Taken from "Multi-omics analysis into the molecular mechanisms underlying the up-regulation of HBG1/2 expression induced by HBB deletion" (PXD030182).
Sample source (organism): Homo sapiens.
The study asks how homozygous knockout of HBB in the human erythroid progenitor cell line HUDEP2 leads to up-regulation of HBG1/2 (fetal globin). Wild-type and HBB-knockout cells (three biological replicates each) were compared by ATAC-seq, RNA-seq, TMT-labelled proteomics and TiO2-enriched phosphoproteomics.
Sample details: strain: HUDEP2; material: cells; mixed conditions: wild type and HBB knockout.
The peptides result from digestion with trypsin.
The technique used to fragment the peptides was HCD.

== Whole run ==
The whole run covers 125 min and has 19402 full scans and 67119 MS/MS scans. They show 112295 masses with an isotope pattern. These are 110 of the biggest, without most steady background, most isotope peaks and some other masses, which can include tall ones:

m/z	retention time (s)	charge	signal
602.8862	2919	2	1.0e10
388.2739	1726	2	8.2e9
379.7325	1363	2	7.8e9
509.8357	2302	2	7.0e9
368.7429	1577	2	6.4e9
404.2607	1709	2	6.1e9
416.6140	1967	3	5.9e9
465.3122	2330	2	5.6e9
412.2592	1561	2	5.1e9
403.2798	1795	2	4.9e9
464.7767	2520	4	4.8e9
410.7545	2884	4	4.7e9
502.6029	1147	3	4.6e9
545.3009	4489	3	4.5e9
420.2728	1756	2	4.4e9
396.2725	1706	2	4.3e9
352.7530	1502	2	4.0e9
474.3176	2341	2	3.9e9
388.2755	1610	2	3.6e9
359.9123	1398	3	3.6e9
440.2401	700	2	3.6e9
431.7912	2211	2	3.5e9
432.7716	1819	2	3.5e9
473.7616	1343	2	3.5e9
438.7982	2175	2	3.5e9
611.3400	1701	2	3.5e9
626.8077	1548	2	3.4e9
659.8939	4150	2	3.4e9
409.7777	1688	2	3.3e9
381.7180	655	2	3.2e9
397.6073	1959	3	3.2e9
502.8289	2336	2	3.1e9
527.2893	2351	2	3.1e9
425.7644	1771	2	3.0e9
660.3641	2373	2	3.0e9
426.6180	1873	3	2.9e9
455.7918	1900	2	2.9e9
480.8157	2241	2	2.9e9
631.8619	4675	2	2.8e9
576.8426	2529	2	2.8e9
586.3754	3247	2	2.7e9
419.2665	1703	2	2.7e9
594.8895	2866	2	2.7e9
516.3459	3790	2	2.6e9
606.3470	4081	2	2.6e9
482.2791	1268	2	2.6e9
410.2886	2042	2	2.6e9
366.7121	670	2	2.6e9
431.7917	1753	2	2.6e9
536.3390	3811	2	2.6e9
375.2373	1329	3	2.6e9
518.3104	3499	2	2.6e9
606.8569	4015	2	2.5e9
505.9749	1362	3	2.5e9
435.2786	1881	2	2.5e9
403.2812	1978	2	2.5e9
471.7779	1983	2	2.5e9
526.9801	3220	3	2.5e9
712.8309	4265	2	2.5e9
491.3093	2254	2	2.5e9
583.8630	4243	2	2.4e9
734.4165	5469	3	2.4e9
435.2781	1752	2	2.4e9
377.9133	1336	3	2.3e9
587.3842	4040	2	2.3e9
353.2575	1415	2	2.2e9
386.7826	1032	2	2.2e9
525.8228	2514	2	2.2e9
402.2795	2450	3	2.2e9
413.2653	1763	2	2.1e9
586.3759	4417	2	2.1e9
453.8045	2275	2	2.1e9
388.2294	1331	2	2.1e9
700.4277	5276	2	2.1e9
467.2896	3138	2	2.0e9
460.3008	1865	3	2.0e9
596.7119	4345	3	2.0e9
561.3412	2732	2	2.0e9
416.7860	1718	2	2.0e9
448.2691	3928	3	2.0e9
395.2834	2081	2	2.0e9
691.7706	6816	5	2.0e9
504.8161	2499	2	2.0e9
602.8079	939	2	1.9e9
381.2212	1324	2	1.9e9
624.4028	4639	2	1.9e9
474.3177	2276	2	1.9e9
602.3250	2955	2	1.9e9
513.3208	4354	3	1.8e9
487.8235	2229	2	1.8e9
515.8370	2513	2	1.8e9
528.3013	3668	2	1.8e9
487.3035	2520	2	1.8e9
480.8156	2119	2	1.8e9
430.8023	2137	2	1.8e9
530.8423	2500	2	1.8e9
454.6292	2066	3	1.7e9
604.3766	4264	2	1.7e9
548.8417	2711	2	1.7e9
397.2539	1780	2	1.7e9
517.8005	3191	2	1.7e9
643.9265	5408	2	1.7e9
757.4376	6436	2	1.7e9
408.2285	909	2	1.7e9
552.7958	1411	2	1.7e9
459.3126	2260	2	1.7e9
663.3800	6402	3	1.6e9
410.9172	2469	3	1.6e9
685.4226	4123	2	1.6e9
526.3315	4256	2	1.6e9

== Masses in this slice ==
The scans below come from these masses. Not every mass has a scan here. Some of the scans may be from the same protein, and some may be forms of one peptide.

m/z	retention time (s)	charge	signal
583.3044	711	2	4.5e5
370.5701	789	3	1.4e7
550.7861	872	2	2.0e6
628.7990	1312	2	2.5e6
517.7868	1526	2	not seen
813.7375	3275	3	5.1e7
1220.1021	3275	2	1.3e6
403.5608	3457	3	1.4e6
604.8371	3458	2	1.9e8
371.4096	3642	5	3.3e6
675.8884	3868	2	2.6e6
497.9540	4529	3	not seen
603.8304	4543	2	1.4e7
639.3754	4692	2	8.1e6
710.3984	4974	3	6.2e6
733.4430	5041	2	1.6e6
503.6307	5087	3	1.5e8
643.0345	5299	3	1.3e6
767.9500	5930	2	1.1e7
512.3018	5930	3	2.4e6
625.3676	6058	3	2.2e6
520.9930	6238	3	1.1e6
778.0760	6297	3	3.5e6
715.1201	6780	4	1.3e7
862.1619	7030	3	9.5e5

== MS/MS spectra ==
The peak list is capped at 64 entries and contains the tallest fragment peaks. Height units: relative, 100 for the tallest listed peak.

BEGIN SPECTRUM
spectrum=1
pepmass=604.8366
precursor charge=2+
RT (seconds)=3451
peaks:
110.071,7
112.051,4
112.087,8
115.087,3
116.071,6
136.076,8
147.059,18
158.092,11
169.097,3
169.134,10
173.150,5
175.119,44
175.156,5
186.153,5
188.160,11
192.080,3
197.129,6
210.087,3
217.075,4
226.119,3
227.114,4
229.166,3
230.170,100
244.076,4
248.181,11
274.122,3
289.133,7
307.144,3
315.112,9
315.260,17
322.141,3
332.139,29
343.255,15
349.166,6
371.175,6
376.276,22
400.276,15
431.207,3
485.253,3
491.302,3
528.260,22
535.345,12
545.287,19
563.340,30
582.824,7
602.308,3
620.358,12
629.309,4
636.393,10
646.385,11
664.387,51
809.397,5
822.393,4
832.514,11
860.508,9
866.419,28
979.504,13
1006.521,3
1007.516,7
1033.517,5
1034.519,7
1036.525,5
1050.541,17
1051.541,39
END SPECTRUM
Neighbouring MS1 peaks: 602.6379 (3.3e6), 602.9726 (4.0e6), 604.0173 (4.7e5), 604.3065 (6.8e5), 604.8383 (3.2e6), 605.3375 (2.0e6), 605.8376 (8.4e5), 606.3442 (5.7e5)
Peptide matches: {"[+229.1629]-LGYTPVC[+71.0371]R": "90%"}
Protein: Platelet-activating factor acetylhydrolase IB subunit alpha1 (PAFAH1B3, Q15102)
Fragment matches:
175.119,y1
349.166,y2
545.287,y4
809.397,y6
866.419,y7
343.255,b1
400.276,b2
563.340,b3
664.387,b4
860.508,b6
158.092,y1-NH3
332.139,y2-NH3
431.207,y3-NH3
528.260,y4-NH3
629.309,y5-NH3
315.260,a1
535.345,a3
636.393,a4
832.514,a6
169.134,internal PV-CO
197.129,internal PV
274.122,internal VC[+71.0371]
322.141,internal GYT
371.175,internal PVC[+71.0371]
112.087,imm. R-NH3
136.076,imm. Y
230.170,cleaved tag

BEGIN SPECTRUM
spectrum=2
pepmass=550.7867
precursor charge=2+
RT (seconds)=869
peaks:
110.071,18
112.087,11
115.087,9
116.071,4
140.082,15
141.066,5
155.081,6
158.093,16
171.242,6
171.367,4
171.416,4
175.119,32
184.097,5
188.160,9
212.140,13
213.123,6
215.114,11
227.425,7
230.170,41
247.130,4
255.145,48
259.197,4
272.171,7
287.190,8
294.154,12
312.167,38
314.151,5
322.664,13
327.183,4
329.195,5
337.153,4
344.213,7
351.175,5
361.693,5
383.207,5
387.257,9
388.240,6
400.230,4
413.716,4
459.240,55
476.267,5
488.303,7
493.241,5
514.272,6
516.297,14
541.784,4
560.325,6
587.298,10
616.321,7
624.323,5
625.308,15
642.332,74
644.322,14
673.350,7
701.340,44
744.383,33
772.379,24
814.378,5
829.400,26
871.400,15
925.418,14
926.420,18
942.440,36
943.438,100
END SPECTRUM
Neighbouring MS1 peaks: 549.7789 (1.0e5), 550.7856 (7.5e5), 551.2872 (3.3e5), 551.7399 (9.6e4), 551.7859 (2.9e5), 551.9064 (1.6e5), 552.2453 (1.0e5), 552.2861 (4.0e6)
Peptide matches: {"[+229.1629]-GGDQGGAGPR": "99%"}
Protein: OTU domain-containing protein 4 (OTUD4, Q01804)
Fragment matches:
175.119,y1
272.171,y2
329.195,y3
400.230,y4
514.272,y6
642.332,y7
814.378,y9
287.190,b1
344.213,b2
459.240,b3
587.298,b4
644.322,b5
701.340,b6
772.379,b7
829.400,b8
158.093,y1-NH3
255.145,y2-NH3
312.167,y3-NH3
383.207,y4-NH3
625.308,y7-NH3
259.197,a1
616.321,a5
673.350,a6
744.383,a7
541.784,precursor-H2O 2+
155.081,internal GP
112.087,imm. R-NH3
230.170,cleaved tag

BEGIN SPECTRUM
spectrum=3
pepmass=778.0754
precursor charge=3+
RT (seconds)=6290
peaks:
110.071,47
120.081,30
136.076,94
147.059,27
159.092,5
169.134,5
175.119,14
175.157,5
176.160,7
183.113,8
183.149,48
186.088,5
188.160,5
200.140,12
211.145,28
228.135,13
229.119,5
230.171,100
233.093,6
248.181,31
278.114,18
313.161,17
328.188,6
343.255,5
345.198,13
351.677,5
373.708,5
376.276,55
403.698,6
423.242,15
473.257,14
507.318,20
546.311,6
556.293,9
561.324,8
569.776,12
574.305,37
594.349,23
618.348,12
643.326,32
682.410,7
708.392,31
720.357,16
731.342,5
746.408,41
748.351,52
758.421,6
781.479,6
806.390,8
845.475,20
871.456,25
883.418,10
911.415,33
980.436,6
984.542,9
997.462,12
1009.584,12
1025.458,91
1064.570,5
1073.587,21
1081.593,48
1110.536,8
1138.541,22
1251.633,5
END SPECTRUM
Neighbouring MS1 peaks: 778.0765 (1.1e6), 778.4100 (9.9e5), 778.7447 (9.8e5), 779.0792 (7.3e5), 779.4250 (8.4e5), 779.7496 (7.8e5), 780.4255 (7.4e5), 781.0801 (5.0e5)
Peptide matches: {"[+229.1629]-DQTC[+71.0371]YNIIPLYNSMK[+229.1629]": "90%"}
Protein: PH-interacting protein (PHIP, Q8WWQ0)
Fragment matches:
376.276,y1
507.318,y2
594.349,y3
708.392,y4
871.456,y5
984.542,y6
1081.593,y7
345.198,b1
473.257,b2
574.305,b3
748.351,b4
911.415,b5
1025.458,b6
1138.541,b7
1251.633,b8
1064.570,y7-NH3
556.293,b3-H2O
546.311,a3
720.357,a4
883.418,a5
997.462,a6
183.149,internal IP-CO
200.140,internal NI-CO
211.145,internal IP
228.135,internal NI
278.114,internal YN
136.076,imm. Y
230.171,cleaved tag

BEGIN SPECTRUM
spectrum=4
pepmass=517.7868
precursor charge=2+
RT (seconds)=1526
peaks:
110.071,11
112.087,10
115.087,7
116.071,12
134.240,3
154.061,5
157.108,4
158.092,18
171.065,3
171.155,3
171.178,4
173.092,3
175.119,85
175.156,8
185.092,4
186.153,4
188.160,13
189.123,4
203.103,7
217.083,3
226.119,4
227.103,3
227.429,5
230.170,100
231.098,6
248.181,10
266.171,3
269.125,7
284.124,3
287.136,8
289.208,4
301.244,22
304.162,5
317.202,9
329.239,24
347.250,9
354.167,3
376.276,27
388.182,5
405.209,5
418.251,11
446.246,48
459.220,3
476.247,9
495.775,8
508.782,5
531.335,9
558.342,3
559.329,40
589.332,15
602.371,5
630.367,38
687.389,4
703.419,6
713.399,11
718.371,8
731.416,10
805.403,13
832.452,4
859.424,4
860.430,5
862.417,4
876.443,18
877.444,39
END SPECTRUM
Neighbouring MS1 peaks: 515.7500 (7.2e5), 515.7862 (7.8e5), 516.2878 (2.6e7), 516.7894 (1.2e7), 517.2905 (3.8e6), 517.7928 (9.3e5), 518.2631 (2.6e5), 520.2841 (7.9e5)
Peptide matches: {"[+229.1629]-SEIATER": "99%"}
Protein: PH-interacting protein (PHIP, Q8WWQ0)
Fragment matches:
175.119,y1
304.162,y2
405.209,y3
476.247,y4
589.332,y5
718.371,y6
317.202,b1
446.246,b2
559.329,b3
630.367,b4
731.416,b5
157.108,y1-H2O
158.092,y1-NH3
287.136,y2-NH3
388.182,y3-NH3
459.220,y4-NH3
713.399,b5-H2O
289.208,a1
418.251,a2
531.335,a3
602.371,a4
703.419,a5
508.782,precursor-H2O 2+
173.092,internal AT
203.103,internal TE-CO
231.098,internal TE
112.087,imm. R-NH3
230.170,cleaved tag

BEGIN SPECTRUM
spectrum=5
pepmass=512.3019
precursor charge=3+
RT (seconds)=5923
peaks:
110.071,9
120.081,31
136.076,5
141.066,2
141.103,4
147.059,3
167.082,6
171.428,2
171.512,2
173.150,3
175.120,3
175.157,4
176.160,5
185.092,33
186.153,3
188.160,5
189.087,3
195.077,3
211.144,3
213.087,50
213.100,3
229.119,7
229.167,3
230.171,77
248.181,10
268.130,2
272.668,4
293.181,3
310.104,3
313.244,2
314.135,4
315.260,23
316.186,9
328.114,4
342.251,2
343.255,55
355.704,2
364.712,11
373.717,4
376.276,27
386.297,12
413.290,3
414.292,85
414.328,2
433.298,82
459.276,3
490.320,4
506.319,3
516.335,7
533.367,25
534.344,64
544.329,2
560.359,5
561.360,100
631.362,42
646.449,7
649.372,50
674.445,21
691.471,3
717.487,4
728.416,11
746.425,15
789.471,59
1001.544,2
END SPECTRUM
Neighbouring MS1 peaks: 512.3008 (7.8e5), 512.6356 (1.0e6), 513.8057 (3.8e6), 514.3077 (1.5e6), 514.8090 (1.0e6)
Peptide matches: {"[+229.1629]-LAFLDPDTGK[+229.1629]": "99%"}
Protein: PH-interacting protein (PHIP, Q8WWQ0)
Fragment matches:
376.276,y1
433.298,y2
534.344,y3
649.372,y4
746.425,y5
373.717,y5 2+
343.255,b1
414.292,b2
561.360,b3
674.445,b4
789.471,b5
1001.544,b7
516.335,y3-H2O
631.362,y4-H2O
316.186,y4-H2O 2+
728.416,y5-H2O
364.712,y5-H2O 2+
315.260,a1
386.297,a2
533.367,a3
646.449,a4
185.092,internal DP-CO
213.087,internal DP
229.119,internal LD
314.135,internal PDT
328.114,internal DPD
120.081,imm. F
230.171,cleaved tag

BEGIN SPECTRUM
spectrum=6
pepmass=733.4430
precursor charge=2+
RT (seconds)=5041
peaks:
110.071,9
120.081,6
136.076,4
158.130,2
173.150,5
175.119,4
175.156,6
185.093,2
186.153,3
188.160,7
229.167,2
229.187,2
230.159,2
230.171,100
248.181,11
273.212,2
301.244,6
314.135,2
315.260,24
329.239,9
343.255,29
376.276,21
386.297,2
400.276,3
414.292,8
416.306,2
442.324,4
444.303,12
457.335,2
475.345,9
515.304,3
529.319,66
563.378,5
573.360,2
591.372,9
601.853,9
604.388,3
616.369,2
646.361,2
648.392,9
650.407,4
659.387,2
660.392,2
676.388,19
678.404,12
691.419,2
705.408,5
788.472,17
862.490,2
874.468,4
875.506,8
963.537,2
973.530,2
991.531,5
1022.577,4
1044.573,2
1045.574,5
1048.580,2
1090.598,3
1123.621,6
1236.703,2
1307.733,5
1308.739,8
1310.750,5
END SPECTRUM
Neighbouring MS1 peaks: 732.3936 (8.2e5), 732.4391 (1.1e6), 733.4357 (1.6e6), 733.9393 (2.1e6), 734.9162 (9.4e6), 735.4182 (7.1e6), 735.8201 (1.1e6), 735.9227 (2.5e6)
Peptide matches: {"[+229.1629]-LTFSPSEVK[+229.1629]": "90%"}
Protein: Delta-1-pyrroline-5-carboxylate synthase (ALDH18A1, P54886)
Fragment matches:
376.276,y1
475.345,y2
604.388,y3
691.419,y4
788.472,y5
875.506,y6
1022.577,y7
1123.621,y8
343.255,b1
444.303,b2
591.372,b3
678.404,b4
862.490,b6
991.531,b7
1090.598,b8
457.335,y2-H2O
573.360,b3-H2O
660.392,b4-H2O
973.530,b7-H2O
315.260,a1
416.306,a2
563.378,a3
650.407,a4
963.537,a7
314.135,internal PSE
120.081,imm. F
230.171,cleaved tag

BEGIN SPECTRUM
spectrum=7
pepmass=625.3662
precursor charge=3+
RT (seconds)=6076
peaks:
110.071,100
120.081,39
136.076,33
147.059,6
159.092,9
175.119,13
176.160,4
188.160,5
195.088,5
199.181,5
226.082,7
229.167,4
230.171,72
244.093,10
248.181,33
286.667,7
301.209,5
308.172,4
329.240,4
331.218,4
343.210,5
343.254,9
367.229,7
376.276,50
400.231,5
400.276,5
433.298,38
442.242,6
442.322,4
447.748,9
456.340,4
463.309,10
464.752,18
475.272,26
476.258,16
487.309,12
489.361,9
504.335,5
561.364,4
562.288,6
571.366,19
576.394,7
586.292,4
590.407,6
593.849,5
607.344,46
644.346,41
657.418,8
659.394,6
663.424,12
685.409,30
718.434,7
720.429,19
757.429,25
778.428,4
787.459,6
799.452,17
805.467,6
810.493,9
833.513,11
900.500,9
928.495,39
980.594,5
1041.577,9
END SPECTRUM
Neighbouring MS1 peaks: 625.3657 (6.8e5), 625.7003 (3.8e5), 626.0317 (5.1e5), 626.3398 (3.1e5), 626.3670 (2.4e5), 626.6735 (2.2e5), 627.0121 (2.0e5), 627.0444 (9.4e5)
Peptide matches: {"[+229.1629]-TSGPLNEILIC[+71.0371]GK[+229.1629]": "90%"}
Protein: PHD finger protein 19 (PHF19, Q5T6S3)
Fragment matches:
376.276,y1
433.298,y2
607.344,y3
720.429,y4
833.513,y5
331.218,b1
475.272,b3
685.409,b5
799.452,b6
928.495,b7
1041.577,b8
657.418,a5
900.500,a7
230.171,cleaved tag

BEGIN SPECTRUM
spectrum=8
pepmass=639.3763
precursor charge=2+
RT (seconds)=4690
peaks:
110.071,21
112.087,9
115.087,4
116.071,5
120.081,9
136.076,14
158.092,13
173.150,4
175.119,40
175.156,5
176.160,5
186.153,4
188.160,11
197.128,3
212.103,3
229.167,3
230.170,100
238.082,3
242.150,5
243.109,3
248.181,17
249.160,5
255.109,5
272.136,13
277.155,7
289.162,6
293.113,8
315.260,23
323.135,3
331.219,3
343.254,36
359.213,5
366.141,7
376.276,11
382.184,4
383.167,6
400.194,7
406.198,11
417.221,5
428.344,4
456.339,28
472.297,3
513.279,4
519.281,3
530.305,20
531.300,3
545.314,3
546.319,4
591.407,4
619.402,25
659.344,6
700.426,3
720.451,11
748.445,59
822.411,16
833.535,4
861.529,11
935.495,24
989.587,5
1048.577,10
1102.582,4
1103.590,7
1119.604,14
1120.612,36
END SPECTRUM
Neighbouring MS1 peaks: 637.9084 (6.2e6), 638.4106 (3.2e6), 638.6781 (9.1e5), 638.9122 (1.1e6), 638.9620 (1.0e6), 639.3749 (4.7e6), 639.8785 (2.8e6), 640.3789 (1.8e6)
Peptide matches: {"[+229.1629]-LLYEIQNR": "99%"}
Protein: OTU domain-containing protein 4 (OTUD4, Q01804)
Fragment matches:
175.119,y1
289.162,y2
417.221,y3
530.305,y4
659.344,y5
822.411,y6
935.495,y7
343.254,b1
456.339,b2
619.402,b3
748.445,b4
861.529,b5
989.587,b6
158.092,y1-NH3
272.136,y2-NH3
400.194,y3-NH3
513.279,y4-NH3
315.260,a1
428.344,a2
591.407,a3
720.451,a4
833.535,a5
242.150,internal IQ
243.109,internal QN
249.160,internal LY-CO
277.155,internal LY
293.113,internal YE
406.198,internal LYE
519.281,internal LYEI
112.087,imm. R-NH3
136.076,imm. Y
230.170,cleaved tag

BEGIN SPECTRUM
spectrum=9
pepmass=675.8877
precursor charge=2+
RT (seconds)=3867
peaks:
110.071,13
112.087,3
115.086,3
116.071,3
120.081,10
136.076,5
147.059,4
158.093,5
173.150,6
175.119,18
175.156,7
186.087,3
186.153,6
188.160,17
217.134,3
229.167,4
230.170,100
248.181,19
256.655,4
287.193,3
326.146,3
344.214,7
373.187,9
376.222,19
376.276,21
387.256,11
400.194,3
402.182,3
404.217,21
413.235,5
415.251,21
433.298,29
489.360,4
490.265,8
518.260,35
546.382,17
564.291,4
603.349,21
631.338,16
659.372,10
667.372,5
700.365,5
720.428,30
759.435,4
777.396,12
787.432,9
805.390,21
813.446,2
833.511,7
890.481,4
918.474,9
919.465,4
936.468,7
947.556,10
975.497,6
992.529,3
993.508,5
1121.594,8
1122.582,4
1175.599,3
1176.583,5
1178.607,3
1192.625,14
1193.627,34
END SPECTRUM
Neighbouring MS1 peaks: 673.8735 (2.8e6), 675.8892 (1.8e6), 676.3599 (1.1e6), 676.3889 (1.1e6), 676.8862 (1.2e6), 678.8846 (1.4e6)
Peptide matches: {"[+229.1629]-C[+71.0371]NIC[+71.0371]LGK[+229.1629]": "90%"}
Protein: PHD finger protein 19 (PHF19, Q5T6S3)
Fragment matches:
376.276,y1
433.298,y2
546.382,y3
720.428,y4
833.511,y5
947.556,y6
404.217,b1
518.260,b2
631.338,b3
805.390,b4
918.474,b5
975.497,b6
376.222,a1
490.265,a2
603.349,a3
777.396,a4
890.481,a5
667.372,precursor-NH3 2+
402.182,internal NIC[+71.0371]
230.170,cleaved tag
Probably mixed in: [+229.1629]-GGAPFQFGGQR, charge 2, m/z 675.86; its peaks: y1 175.119, b2 344.214, b3 415.251, y5 564.291, b5 659.372, b6 787.432, y8 936.468

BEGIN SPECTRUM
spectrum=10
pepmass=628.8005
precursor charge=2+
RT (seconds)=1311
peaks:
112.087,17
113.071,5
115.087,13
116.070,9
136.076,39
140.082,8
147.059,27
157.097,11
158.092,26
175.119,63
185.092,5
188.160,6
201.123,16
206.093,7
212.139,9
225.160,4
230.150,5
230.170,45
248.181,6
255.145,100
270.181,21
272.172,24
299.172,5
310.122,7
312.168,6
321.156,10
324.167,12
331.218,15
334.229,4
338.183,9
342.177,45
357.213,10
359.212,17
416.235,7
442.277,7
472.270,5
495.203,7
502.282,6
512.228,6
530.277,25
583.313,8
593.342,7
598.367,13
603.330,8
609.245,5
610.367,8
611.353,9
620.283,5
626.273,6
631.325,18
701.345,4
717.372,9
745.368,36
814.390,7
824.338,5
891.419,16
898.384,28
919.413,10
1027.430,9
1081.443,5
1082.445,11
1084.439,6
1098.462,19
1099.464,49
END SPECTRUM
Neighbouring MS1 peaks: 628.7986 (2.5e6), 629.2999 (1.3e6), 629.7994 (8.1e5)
Peptide matches: {"[+229.1629]-EGNTNC[+71.0371]YR": "90%"}
Protein: Hyaluronan mediated motility receptor (HMMR, O75330)
Fragment matches:
175.119,y1
338.183,y2
512.228,y3
626.273,y4
898.384,y7
359.212,b1
416.235,b2
530.277,b3
631.325,b4
745.368,b5
919.413,b6
158.092,y1-NH3
321.156,y2-NH3
495.203,y3-NH3
609.245,y4-NH3
824.338,y6-NH3
331.218,a1
502.282,a3
603.330,a4
717.372,a5
891.419,a6
620.283,precursor-NH3 2+
112.087,imm. R-NH3
136.076,imm. Y
230.170,cleaved tag

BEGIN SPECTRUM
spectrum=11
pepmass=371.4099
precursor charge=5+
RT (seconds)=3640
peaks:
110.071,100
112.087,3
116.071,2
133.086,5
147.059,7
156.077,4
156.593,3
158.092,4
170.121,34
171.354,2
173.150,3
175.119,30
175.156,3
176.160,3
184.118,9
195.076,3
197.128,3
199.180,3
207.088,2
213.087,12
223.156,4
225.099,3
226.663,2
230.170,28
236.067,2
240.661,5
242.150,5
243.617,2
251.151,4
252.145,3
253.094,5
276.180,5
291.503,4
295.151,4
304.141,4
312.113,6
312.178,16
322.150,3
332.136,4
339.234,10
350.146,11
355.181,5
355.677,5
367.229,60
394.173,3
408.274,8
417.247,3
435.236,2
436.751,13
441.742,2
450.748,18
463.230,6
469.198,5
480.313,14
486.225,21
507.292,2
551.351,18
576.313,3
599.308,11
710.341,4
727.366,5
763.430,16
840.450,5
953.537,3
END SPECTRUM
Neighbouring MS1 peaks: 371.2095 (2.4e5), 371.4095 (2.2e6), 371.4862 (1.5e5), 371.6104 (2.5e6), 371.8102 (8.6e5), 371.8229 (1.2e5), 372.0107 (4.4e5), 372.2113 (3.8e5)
Peptide matches: {"[+229.1629]-HLAPDHLLQIC[+71.0371]HR": "90%"}
Protein: PH-interacting protein (PHIP, Q8WWQ0)
Fragment matches:
175.119,y1
312.178,y2
156.593,y2 2+
486.225,y3
243.617,y3 2+
599.308,y4
727.366,y5
840.450,y6
953.537,y7
367.229,b1
184.118,b1 2+
480.313,b2
240.661,b2 2+
551.351,b3
276.180,b3 2+
763.430,b5
450.748,b6 2+
507.292,b7 2+
158.092,y1-NH3
295.151,y2-NH3
469.198,y3-NH3
710.341,y5-NH3
355.677,y5-NH3 2+
441.742,b6-H2O 2+
339.234,a1
213.087,internal PD
223.156,internal HL-CO
225.099,internal DH-CO
242.150,internal LQ
251.151,internal HL
253.094,internal DH
312.113,internal C[+71.0371]H
350.146,internal PDH
463.230,internal PDHL
576.313,internal PDHLL
110.071,imm. H
112.087,imm. R-NH3
230.170,cleaved tag

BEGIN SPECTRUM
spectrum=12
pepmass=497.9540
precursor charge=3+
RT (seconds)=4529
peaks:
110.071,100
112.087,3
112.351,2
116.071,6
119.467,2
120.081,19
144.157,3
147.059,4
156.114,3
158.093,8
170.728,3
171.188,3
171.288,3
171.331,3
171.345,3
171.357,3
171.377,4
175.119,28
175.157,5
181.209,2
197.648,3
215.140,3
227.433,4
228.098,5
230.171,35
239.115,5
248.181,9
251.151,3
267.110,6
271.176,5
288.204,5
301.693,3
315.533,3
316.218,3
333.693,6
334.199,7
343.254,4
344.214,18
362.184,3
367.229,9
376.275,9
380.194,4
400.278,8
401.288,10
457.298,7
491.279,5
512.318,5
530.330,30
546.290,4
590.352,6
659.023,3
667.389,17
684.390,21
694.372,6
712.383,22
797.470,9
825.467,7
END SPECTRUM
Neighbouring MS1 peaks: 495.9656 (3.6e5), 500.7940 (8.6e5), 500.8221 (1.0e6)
Peptide matches: {"[+229.1629]-NLN[-17.0265]GTLHELLR": "70%", "another sequence or form": "30%"}
Protein: Delta-1-pyrroline-5-carboxylate synthase (ALDH18A1, P54886), if the peptide is right
Fragment matches:
175.119,y1
288.204,y2
401.288,y3
530.330,y4
667.389,y5
334.199,y5 2+
344.214,b1
457.298,b2
712.383,b5
825.467,b6
546.290,b8 2+
158.093,y1-NH3
271.176,y2-NH3
512.318,y4-H2O
694.372,b5-H2O
316.218,a1
684.390,a5
797.470,a6
215.140,internal TL
239.115,internal HE-CO
251.151,internal LH
267.110,internal HE
362.184,internal LHE-H2O
380.194,internal LHE
110.071,imm. H
112.087,imm. R-NH3
230.171,cleaved tag

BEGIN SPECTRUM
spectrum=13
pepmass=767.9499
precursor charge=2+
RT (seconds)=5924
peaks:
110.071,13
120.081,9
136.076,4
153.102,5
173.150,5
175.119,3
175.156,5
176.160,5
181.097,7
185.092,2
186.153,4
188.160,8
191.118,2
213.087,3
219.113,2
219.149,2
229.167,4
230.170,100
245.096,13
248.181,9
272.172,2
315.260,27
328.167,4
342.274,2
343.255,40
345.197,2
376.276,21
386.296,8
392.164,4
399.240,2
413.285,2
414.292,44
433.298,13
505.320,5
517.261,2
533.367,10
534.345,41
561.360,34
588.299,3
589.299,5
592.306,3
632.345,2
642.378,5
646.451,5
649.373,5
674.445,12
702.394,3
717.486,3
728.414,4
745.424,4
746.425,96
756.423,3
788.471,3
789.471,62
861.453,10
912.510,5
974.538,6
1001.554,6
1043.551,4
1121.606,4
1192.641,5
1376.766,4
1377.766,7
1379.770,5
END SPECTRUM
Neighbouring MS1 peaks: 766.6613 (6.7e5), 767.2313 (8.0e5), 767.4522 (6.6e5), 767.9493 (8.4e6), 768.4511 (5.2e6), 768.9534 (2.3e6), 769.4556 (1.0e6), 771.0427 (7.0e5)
The same neutral mass as scan 5, in a different charge state and at about the same time. The peaks in common include scan 5's b4, b5, b7, y1, y2, y3, y4 and y5.
Peptide matches: {"[+229.1629]-LAFLDPDTGK[+229.1629]": "99%"}
Protein: PH-interacting protein (PHIP, Q8WWQ0)
Fragment matches:
376.276,y1
433.298,y2
534.345,y3
649.373,y4
746.425,y5
861.453,y6
974.538,y7
1121.606,y8
1192.641,y9
343.255,b1
414.292,b2
561.360,b3
674.445,b4
789.471,b5
1001.554,b7
632.345,y4-NH3
728.414,y5-H2O
315.260,a1
386.296,a2
533.367,a3
646.451,a4
185.092,internal DP-CO
191.118,internal AF-CO
213.087,internal DP
219.113,internal AF
120.081,imm. F
230.170,cleaved tag

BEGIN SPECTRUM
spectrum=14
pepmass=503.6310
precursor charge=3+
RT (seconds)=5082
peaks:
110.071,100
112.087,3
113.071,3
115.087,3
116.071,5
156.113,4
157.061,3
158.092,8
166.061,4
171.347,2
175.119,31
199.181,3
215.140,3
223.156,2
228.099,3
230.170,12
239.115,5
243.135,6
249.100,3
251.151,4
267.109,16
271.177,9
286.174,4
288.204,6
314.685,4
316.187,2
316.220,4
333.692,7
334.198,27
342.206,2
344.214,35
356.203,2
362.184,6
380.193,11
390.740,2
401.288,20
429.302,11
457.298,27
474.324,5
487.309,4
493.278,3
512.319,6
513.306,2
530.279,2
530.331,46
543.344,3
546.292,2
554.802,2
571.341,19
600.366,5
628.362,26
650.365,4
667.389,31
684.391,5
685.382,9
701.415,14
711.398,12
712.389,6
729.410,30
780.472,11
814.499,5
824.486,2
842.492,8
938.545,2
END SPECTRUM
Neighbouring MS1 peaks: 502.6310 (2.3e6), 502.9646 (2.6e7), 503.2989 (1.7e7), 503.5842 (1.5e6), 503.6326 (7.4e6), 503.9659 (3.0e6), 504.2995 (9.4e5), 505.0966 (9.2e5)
Peptide matches: {"[+229.1629]-NLNGTLHELLR": "99%"}
Protein: Delta-1-pyrroline-5-carboxylate synthase (ALDH18A1, P54886)
Fragment matches:
175.119,y1
288.204,y2
401.288,y3
530.331,y4
667.389,y5
334.198,y5 2+
780.472,y6
390.740,y6 2+
938.545,y8
344.214,b1
457.298,b2
571.341,b3
628.362,b4
729.410,b5
842.492,b6
554.802,b8 2+
158.092,y1-NH3
271.177,y2-NH3
512.319,y4-H2O
513.306,y4-NH3
650.365,y5-NH3
711.398,b5-H2O
712.389,b5-NH3
824.486,b6-H2O
546.292,b8-NH3 2+
316.220,a1
429.302,a2
543.344,a3
600.366,a4
701.415,a5
814.499,a6
215.140,internal TL
223.156,internal LH-CO
239.115,internal HE-CO
243.135,internal EL
249.100,internal HE-H2O
251.151,internal LH
267.109,internal HE
362.184,internal LHE-H2O
380.193,internal LHE
493.278,internal LHEL
110.071,imm. H
112.087,imm. R-NH3
230.170,cleaved tag

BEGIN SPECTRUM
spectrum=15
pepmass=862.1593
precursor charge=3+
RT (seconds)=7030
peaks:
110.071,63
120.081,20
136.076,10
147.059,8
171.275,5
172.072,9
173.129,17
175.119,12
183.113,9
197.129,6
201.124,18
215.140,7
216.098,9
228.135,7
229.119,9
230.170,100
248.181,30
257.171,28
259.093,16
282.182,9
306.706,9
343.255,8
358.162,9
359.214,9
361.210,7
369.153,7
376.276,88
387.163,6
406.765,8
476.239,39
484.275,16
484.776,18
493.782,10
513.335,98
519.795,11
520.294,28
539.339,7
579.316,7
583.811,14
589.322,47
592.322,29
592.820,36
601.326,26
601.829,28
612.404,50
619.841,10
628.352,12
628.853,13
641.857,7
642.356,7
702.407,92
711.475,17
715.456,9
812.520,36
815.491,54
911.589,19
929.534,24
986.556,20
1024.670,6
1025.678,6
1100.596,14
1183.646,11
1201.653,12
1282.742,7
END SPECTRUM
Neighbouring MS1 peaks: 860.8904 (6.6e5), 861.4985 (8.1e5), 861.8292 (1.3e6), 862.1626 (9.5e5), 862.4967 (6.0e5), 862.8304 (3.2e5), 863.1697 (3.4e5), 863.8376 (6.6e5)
Peptide matches: {"[+229.1629]-MDILLNGNTVEELVTVVHK[+229.1629] isolated at M+2": "99%"}
Protein: Translation factor GUF1, mitochondrial (GUF1, Q8N442)
Fragment matches:
376.276,y1
513.335,y2
257.171,y2 2+
612.404,y3
306.706,y3 2+
711.475,y4
812.520,y5
406.765,y5 2+
911.589,y6
1024.670,y7
361.210,b1
476.239,b2
589.322,b3
702.407,b4
815.491,b5
929.534,b6
986.556,b7
1100.596,b8
1201.653,b9
1183.646,b9-H2O
172.072,internal NG
173.129,internal TV-CO
183.113,internal TV-H2O
201.124,internal TV
216.098,internal NT
228.135,internal LN
229.119,internal DI
259.093,internal EE
358.162,internal VEE
387.163,internal NGNT
110.071,imm. H
230.170,cleaved tag
1025.678,y7 13C

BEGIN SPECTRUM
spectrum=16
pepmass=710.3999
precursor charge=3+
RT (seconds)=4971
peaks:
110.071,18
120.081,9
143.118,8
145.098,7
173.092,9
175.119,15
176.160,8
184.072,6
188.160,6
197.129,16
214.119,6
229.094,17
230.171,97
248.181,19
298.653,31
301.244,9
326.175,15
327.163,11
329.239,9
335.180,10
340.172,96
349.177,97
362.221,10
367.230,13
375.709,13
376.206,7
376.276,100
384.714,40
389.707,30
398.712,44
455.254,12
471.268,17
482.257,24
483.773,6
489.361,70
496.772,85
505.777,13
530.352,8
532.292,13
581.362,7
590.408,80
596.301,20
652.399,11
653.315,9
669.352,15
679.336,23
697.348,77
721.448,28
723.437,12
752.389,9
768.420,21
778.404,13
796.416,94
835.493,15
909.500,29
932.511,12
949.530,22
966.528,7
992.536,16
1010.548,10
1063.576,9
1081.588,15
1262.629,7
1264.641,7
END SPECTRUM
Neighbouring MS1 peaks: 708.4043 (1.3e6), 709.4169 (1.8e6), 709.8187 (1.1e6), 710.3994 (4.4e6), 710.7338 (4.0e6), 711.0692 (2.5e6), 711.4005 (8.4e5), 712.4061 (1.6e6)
Peptide matches: {"[+229.1629]-HDNTVITAVNNMTLK[+229.1629]": "99%"}
Protein: PH-interacting protein (PHIP, Q8WWQ0)
Fragment matches:
376.276,y1
489.361,y2
590.408,y3
721.448,y4
835.493,y5
949.530,y6
367.230,b1
482.257,b2
596.301,b3
298.653,b3 2+
697.348,b4
349.177,b4 2+
796.416,b5
398.712,b5 2+
909.500,b6
455.254,b6 2+
1010.548,b7
505.777,b7 2+
1081.588,b8
932.511,y6-NH3
679.336,b4-H2O
340.172,b4-H2O 2+
778.404,b5-H2O
389.707,b5-H2O 2+
992.536,b7-H2O
496.772,b7-H2O 2+
1063.576,b8-H2O
532.292,b8-H2O 2+
669.352,a4
768.420,a5
145.098,internal TA-CO
173.092,internal TA
214.119,internal VN
229.094,internal NN
110.071,imm. H
230.171,cleaved tag

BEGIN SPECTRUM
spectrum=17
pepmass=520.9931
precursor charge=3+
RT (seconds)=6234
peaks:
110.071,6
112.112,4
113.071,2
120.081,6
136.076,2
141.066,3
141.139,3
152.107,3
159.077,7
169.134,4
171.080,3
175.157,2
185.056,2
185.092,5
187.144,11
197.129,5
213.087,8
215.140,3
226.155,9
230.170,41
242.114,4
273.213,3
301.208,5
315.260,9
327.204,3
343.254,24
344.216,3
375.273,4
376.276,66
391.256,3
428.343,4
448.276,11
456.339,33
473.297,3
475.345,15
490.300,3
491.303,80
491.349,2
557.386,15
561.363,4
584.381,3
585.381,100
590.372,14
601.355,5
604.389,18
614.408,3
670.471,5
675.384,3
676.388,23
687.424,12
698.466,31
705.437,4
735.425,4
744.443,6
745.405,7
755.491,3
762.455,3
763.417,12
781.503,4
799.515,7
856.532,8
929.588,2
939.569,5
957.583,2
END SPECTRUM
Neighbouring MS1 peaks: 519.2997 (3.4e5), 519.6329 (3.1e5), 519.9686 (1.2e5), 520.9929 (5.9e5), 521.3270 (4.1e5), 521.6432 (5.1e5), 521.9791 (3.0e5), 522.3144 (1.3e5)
Peptide matches: {"[+229.1629]-LLELTGTIDK[+229.1629]": "99%"}
Protein: Translation factor GUF1, mitochondrial (GUF1, Q8N442)
Fragment matches:
376.276,y1
491.303,y2
604.389,y3
705.437,y4
762.455,y5
343.254,b1
456.339,b2
585.381,b3
698.466,b4
799.515,b5
856.532,b6
957.583,b7
473.297,y2-H2O
687.424,y4-H2O
344.216,y4-H2O 2+
744.443,y5-H2O
781.503,b5-H2O
939.569,b7-H2O
315.260,a1
428.343,a2
557.386,a3
670.471,a4
929.588,a7
141.066,internal TG-H2O
159.077,internal TG
187.144,internal LT-CO
197.129,internal LT-H2O
215.140,internal LT
230.170,cleaved tag

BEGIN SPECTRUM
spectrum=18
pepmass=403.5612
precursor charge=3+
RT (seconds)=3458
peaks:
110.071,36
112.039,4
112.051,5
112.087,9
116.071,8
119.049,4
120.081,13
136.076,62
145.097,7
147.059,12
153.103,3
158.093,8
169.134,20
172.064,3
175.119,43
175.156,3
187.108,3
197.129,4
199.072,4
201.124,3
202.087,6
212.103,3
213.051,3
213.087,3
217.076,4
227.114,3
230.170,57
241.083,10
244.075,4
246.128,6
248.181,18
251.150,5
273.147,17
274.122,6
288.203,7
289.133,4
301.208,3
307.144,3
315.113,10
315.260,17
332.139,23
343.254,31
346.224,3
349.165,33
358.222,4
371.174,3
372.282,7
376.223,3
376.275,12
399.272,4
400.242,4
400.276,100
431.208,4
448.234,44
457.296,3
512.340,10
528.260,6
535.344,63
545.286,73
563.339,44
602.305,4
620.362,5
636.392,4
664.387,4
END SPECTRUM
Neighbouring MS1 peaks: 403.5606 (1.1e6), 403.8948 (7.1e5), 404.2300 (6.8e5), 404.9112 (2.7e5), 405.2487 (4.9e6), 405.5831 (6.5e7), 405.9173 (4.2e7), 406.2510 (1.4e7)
Same neutral mass as scan 1, at another charge and at about the same time. Recurring here: that scan's b1, b2, b3, b4, y1, y2 and y4.
Peptide matches: {"[+229.1629]-LGYTPVC[+71.0371]R": "90%"}
Protein: Platelet-activating factor acetylhydrolase IB subunit alpha1 (PAFAH1B3, Q15102)
Fragment matches:
175.119,y1
349.165,y2
448.234,y3
545.286,y4
273.147,y4 2+
343.254,b1
400.276,b2
563.339,b3
664.387,b4
158.093,y1-NH3
332.139,y2-NH3
431.208,y3-NH3
528.260,y4-NH3
315.260,a1
372.282,a2
535.344,a3
636.392,a4
169.134,internal PV-CO
197.129,internal PV
246.128,internal VC[+71.0371]-CO
274.122,internal VC[+71.0371]
371.174,internal PVC[+71.0371]
112.087,imm. R-NH3
136.076,imm. Y
230.170,cleaved tag

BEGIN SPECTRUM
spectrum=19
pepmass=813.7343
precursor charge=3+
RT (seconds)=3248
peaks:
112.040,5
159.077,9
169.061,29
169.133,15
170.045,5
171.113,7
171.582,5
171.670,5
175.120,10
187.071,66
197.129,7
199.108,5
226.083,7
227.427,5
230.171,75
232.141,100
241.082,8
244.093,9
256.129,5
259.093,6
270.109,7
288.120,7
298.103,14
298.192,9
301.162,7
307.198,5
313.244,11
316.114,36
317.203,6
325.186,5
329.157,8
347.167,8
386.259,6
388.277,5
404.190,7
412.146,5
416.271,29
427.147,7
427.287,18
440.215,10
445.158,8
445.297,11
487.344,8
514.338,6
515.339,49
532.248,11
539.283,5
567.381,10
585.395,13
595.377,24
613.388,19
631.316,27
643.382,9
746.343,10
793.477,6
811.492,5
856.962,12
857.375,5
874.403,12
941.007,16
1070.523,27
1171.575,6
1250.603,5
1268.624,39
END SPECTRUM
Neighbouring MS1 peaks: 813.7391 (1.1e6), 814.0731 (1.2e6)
Peptide matches: {"[+42.0106]-SGEENPASK[+229.1629]PTPVQDVQGDGR": "99%"}
Protein: Platelet-activating factor acetylhydrolase IB subunit alpha1 (PAFAH1B3, Q15102)
Fragment matches:
175.120,y1
232.141,y2
347.167,y3
404.190,y4
532.248,y5
631.316,y6
746.343,y7
874.403,y8
1070.523,y10
856.962,y14 2+
941.007,y16 2+
187.071,b2
316.114,b3
445.158,b4
1171.575,b9
1268.624,b10
329.157,y3-H2O
857.375,y8-NH3
169.061,b2-H2O
298.103,b3-H2O
427.147,b4-H2O
159.077,a2
288.120,a3
169.133,internal PV-CO
171.113,internal PT-CO
197.129,internal PV
199.108,internal PT
226.083,internal EN-H2O
241.082,internal EE-H2O
244.093,internal EN
256.129,internal PAS
259.093,internal EE
325.186,internal PVQ
427.287,internal SK[+229.1629]-H2O
440.215,internal PVQD
445.297,internal SK[+229.1629]
539.283,internal PVQDV
613.388,internal PASK[+229.1629]
811.492,internal PASK[+229.1629]PT
230.171,cleaved tag

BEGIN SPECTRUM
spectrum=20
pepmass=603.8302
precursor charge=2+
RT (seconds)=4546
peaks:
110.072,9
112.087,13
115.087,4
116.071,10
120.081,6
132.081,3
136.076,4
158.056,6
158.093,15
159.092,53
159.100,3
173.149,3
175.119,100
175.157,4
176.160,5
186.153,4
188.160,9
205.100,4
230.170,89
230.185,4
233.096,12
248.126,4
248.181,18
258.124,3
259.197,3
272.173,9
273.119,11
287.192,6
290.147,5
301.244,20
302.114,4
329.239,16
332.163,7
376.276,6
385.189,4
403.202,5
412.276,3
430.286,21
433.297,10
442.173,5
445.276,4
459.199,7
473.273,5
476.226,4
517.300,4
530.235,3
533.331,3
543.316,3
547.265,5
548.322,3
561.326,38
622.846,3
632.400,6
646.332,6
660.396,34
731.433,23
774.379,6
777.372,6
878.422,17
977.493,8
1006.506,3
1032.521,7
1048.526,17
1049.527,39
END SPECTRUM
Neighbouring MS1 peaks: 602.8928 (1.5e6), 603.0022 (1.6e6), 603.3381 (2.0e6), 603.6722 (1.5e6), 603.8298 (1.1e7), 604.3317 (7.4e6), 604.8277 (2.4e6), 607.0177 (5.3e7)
Peptide matches: {"[+229.1629]-VTMVAWDR": "99%"}
Protein: PH-interacting protein (PHIP, Q8WWQ0) (or a close relative)
Fragment matches:
175.119,y1
290.147,y2
476.226,y3
547.265,y4
646.332,y5
777.372,y6
878.422,y7
329.239,b1
430.286,b2
561.326,b3
660.396,b4
731.433,b5
158.093,y1-NH3
273.119,y2-NH3
459.199,y3-NH3
530.235,y4-NH3
412.276,b2-H2O
543.316,b3-H2O
301.244,a1
533.331,a3
632.400,a4
205.100,internal TM-CO
233.096,internal TM
258.124,internal AW
302.114,internal WD
332.163,internal TMV
403.202,internal TMVA
112.087,imm. R-NH3
159.092,imm. W
230.170,cleaved tag

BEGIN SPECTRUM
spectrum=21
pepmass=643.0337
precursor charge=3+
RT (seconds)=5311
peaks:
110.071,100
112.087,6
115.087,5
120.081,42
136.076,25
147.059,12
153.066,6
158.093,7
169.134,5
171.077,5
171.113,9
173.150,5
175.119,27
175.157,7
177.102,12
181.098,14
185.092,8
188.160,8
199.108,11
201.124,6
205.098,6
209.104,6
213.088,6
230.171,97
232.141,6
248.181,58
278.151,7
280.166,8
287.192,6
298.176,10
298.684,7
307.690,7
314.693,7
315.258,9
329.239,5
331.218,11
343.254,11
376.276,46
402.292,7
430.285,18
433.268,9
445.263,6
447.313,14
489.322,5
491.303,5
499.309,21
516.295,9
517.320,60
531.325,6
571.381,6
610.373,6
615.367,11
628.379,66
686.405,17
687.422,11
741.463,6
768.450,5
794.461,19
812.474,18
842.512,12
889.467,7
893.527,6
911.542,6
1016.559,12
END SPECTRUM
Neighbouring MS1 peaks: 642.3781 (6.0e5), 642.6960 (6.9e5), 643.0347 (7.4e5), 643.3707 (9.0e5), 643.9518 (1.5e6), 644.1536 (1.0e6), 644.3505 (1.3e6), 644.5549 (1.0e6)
Peptide matches: {"[+229.1629]-TVSPPTVC[+71.0371]TIPTVVGR": "90%"}
Protein: Poly(A) polymerase gamma (PAPOLG, Q9BWT3)
Fragment matches:
175.119,y1
232.141,y2
531.325,y5
628.379,y6
314.693,y6 2+
741.463,y7
842.512,y8
1016.559,y9
331.218,b1
430.285,b2
517.320,b3
812.474,b6
911.542,b7
158.093,y1-NH3
610.373,y6-H2O
499.309,b3-H2O
794.461,b6-H2O
893.527,b7-H2O
402.292,a2
489.322,a3
280.166,internal PTV-H2O
298.176,internal PTV
112.087,imm. R-NH3
230.171,cleaved tag

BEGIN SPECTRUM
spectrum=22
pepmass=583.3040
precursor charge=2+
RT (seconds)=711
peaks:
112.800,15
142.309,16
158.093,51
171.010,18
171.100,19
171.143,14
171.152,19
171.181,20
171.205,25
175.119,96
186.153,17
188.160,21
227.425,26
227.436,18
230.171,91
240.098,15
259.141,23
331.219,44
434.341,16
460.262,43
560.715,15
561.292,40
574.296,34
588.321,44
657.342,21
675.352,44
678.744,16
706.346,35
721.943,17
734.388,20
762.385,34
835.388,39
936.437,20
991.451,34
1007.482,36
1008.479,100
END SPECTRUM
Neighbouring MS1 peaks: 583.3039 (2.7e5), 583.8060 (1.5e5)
Peptide matches: {"[+229.1629]-TEQSSQTR": "99%"}
Protein: OTU domain-containing protein 4 (OTUD4, Q01804)
Fragment matches:
175.119,y1
706.346,y6
835.388,y7
331.219,b1
460.262,b2
588.321,b3
675.352,b4
762.385,b5
158.093,y1-NH3
259.141,y2-NH3
657.342,b4-H2O
734.388,a5
574.296,precursor-H2O 2+
230.171,cleaved tag

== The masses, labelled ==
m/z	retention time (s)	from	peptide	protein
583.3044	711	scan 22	[+229.1629]-TEQSSQTR	OTUD4
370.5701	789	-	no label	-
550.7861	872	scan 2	[+229.1629]-GGDQGGAGPR	OTUD4
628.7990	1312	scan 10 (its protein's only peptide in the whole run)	[+229.1629]-EGNTNC[+71.0371]YR	HMMR (rests on one peptide)
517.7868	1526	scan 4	[+229.1629]-SEIATER	PHIP
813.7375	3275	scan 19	[+42.0106]-SGEENPASK[+229.1629]PTPVQDVQGDGR	PAFAH1B3
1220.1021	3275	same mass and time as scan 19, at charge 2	[+42.0106]-SGEENPASK[+229.1629]PTPVQDVQGDGR	PAFAH1B3
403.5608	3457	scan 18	[+229.1629]-LGYTPVC[+71.0371]R	PAFAH1B3
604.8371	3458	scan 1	[+229.1629]-LGYTPVC[+71.0371]R	PAFAH1B3
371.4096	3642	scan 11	[+229.1629]-HLAPDHLLQIC[+71.0371]HR	PHIP
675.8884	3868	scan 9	[+229.1629]-C[+71.0371]NIC[+71.0371]LGK[+229.1629]	PHF19
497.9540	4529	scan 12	[+229.1629]-NLN[-17.0265]GTLHELLR (uncertain)	ALDH18A1, if the peptide is right
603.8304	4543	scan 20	[+229.1629]-VTMVAWDR	PHIP (or a close relative)
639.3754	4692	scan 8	[+229.1629]-LLYEIQNR	OTUD4
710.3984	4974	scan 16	[+229.1629]-HDNTVITAVNNMTLK[+229.1629]	PHIP
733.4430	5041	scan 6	[+229.1629]-LTFSPSEVK[+229.1629]	ALDH18A1
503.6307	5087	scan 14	[+229.1629]-NLNGTLHELLR	ALDH18A1
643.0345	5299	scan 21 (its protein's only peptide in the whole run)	[+229.1629]-TVSPPTVC[+71.0371]TIPTVVGR	PAPOLG (rests on one peptide)
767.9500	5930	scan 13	[+229.1629]-LAFLDPDTGK[+229.1629]	PHIP
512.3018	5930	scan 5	[+229.1629]-LAFLDPDTGK[+229.1629]	PHIP
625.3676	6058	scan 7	[+229.1629]-TSGPLNEILIC[+71.0371]GK[+229.1629]	PHF19
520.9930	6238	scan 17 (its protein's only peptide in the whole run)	[+229.1629]-LLELTGTIDK[+229.1629]	GUF1 (rests on one peptide)
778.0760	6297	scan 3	[+229.1629]-DQTC[+71.0371]YNIIPLYNSMK[+229.1629]	PHIP
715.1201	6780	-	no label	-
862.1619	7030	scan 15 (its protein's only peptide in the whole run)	[+229.1629]-MDILLNGNTVEELVTVVHK[+229.1629] isolated at M+2	GUF1 (rests on one peptide)

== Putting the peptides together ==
- Scans 1, 18 and 19: 2 peptides of Platelet-activating factor acetylhydrolase IB subunit alpha1 (PAFAH1B3, Q15102). These scans cover residues 2-22 and 199-206 of its 231 residues.
- Scans 2, 8 and 22: 3 peptides of OTU domain-containing protein 4 (OTUD4, Q01804). These scans cover residues 10-19, 458-465 and 937-944 of its 1114 residues.
- Scans 3, 4, 5, 11, 13, 16 and 20: 6 peptides of PH-interacting protein (PHIP, Q8WWQ0). These scans cover residues 69-81, 427-449, 708-714, 1023-1032 and 1262-1276 of its 1821 residues. 1 of the peptides could also come from a close relative.
- Scans 6 and 14: 2 peptides of Delta-1-pyrroline-5-carboxylate synthase (ALDH18A1, P54886). These scans cover residues 202-212 and 654-662 of its 795 residues. Scan 12 may belong here too.
- Scans 7 and 9: 2 peptides of PHD finger protein 19 (PHF19, Q5T6S3). These scans cover residues 99-118 of its 580 residues.
- Scans 15 and 17: 2 peptides of Translation factor GUF1, mitochondrial (GUF1, Q8N442). These scans cover residues 88-97 and 554-572 of its 669 residues.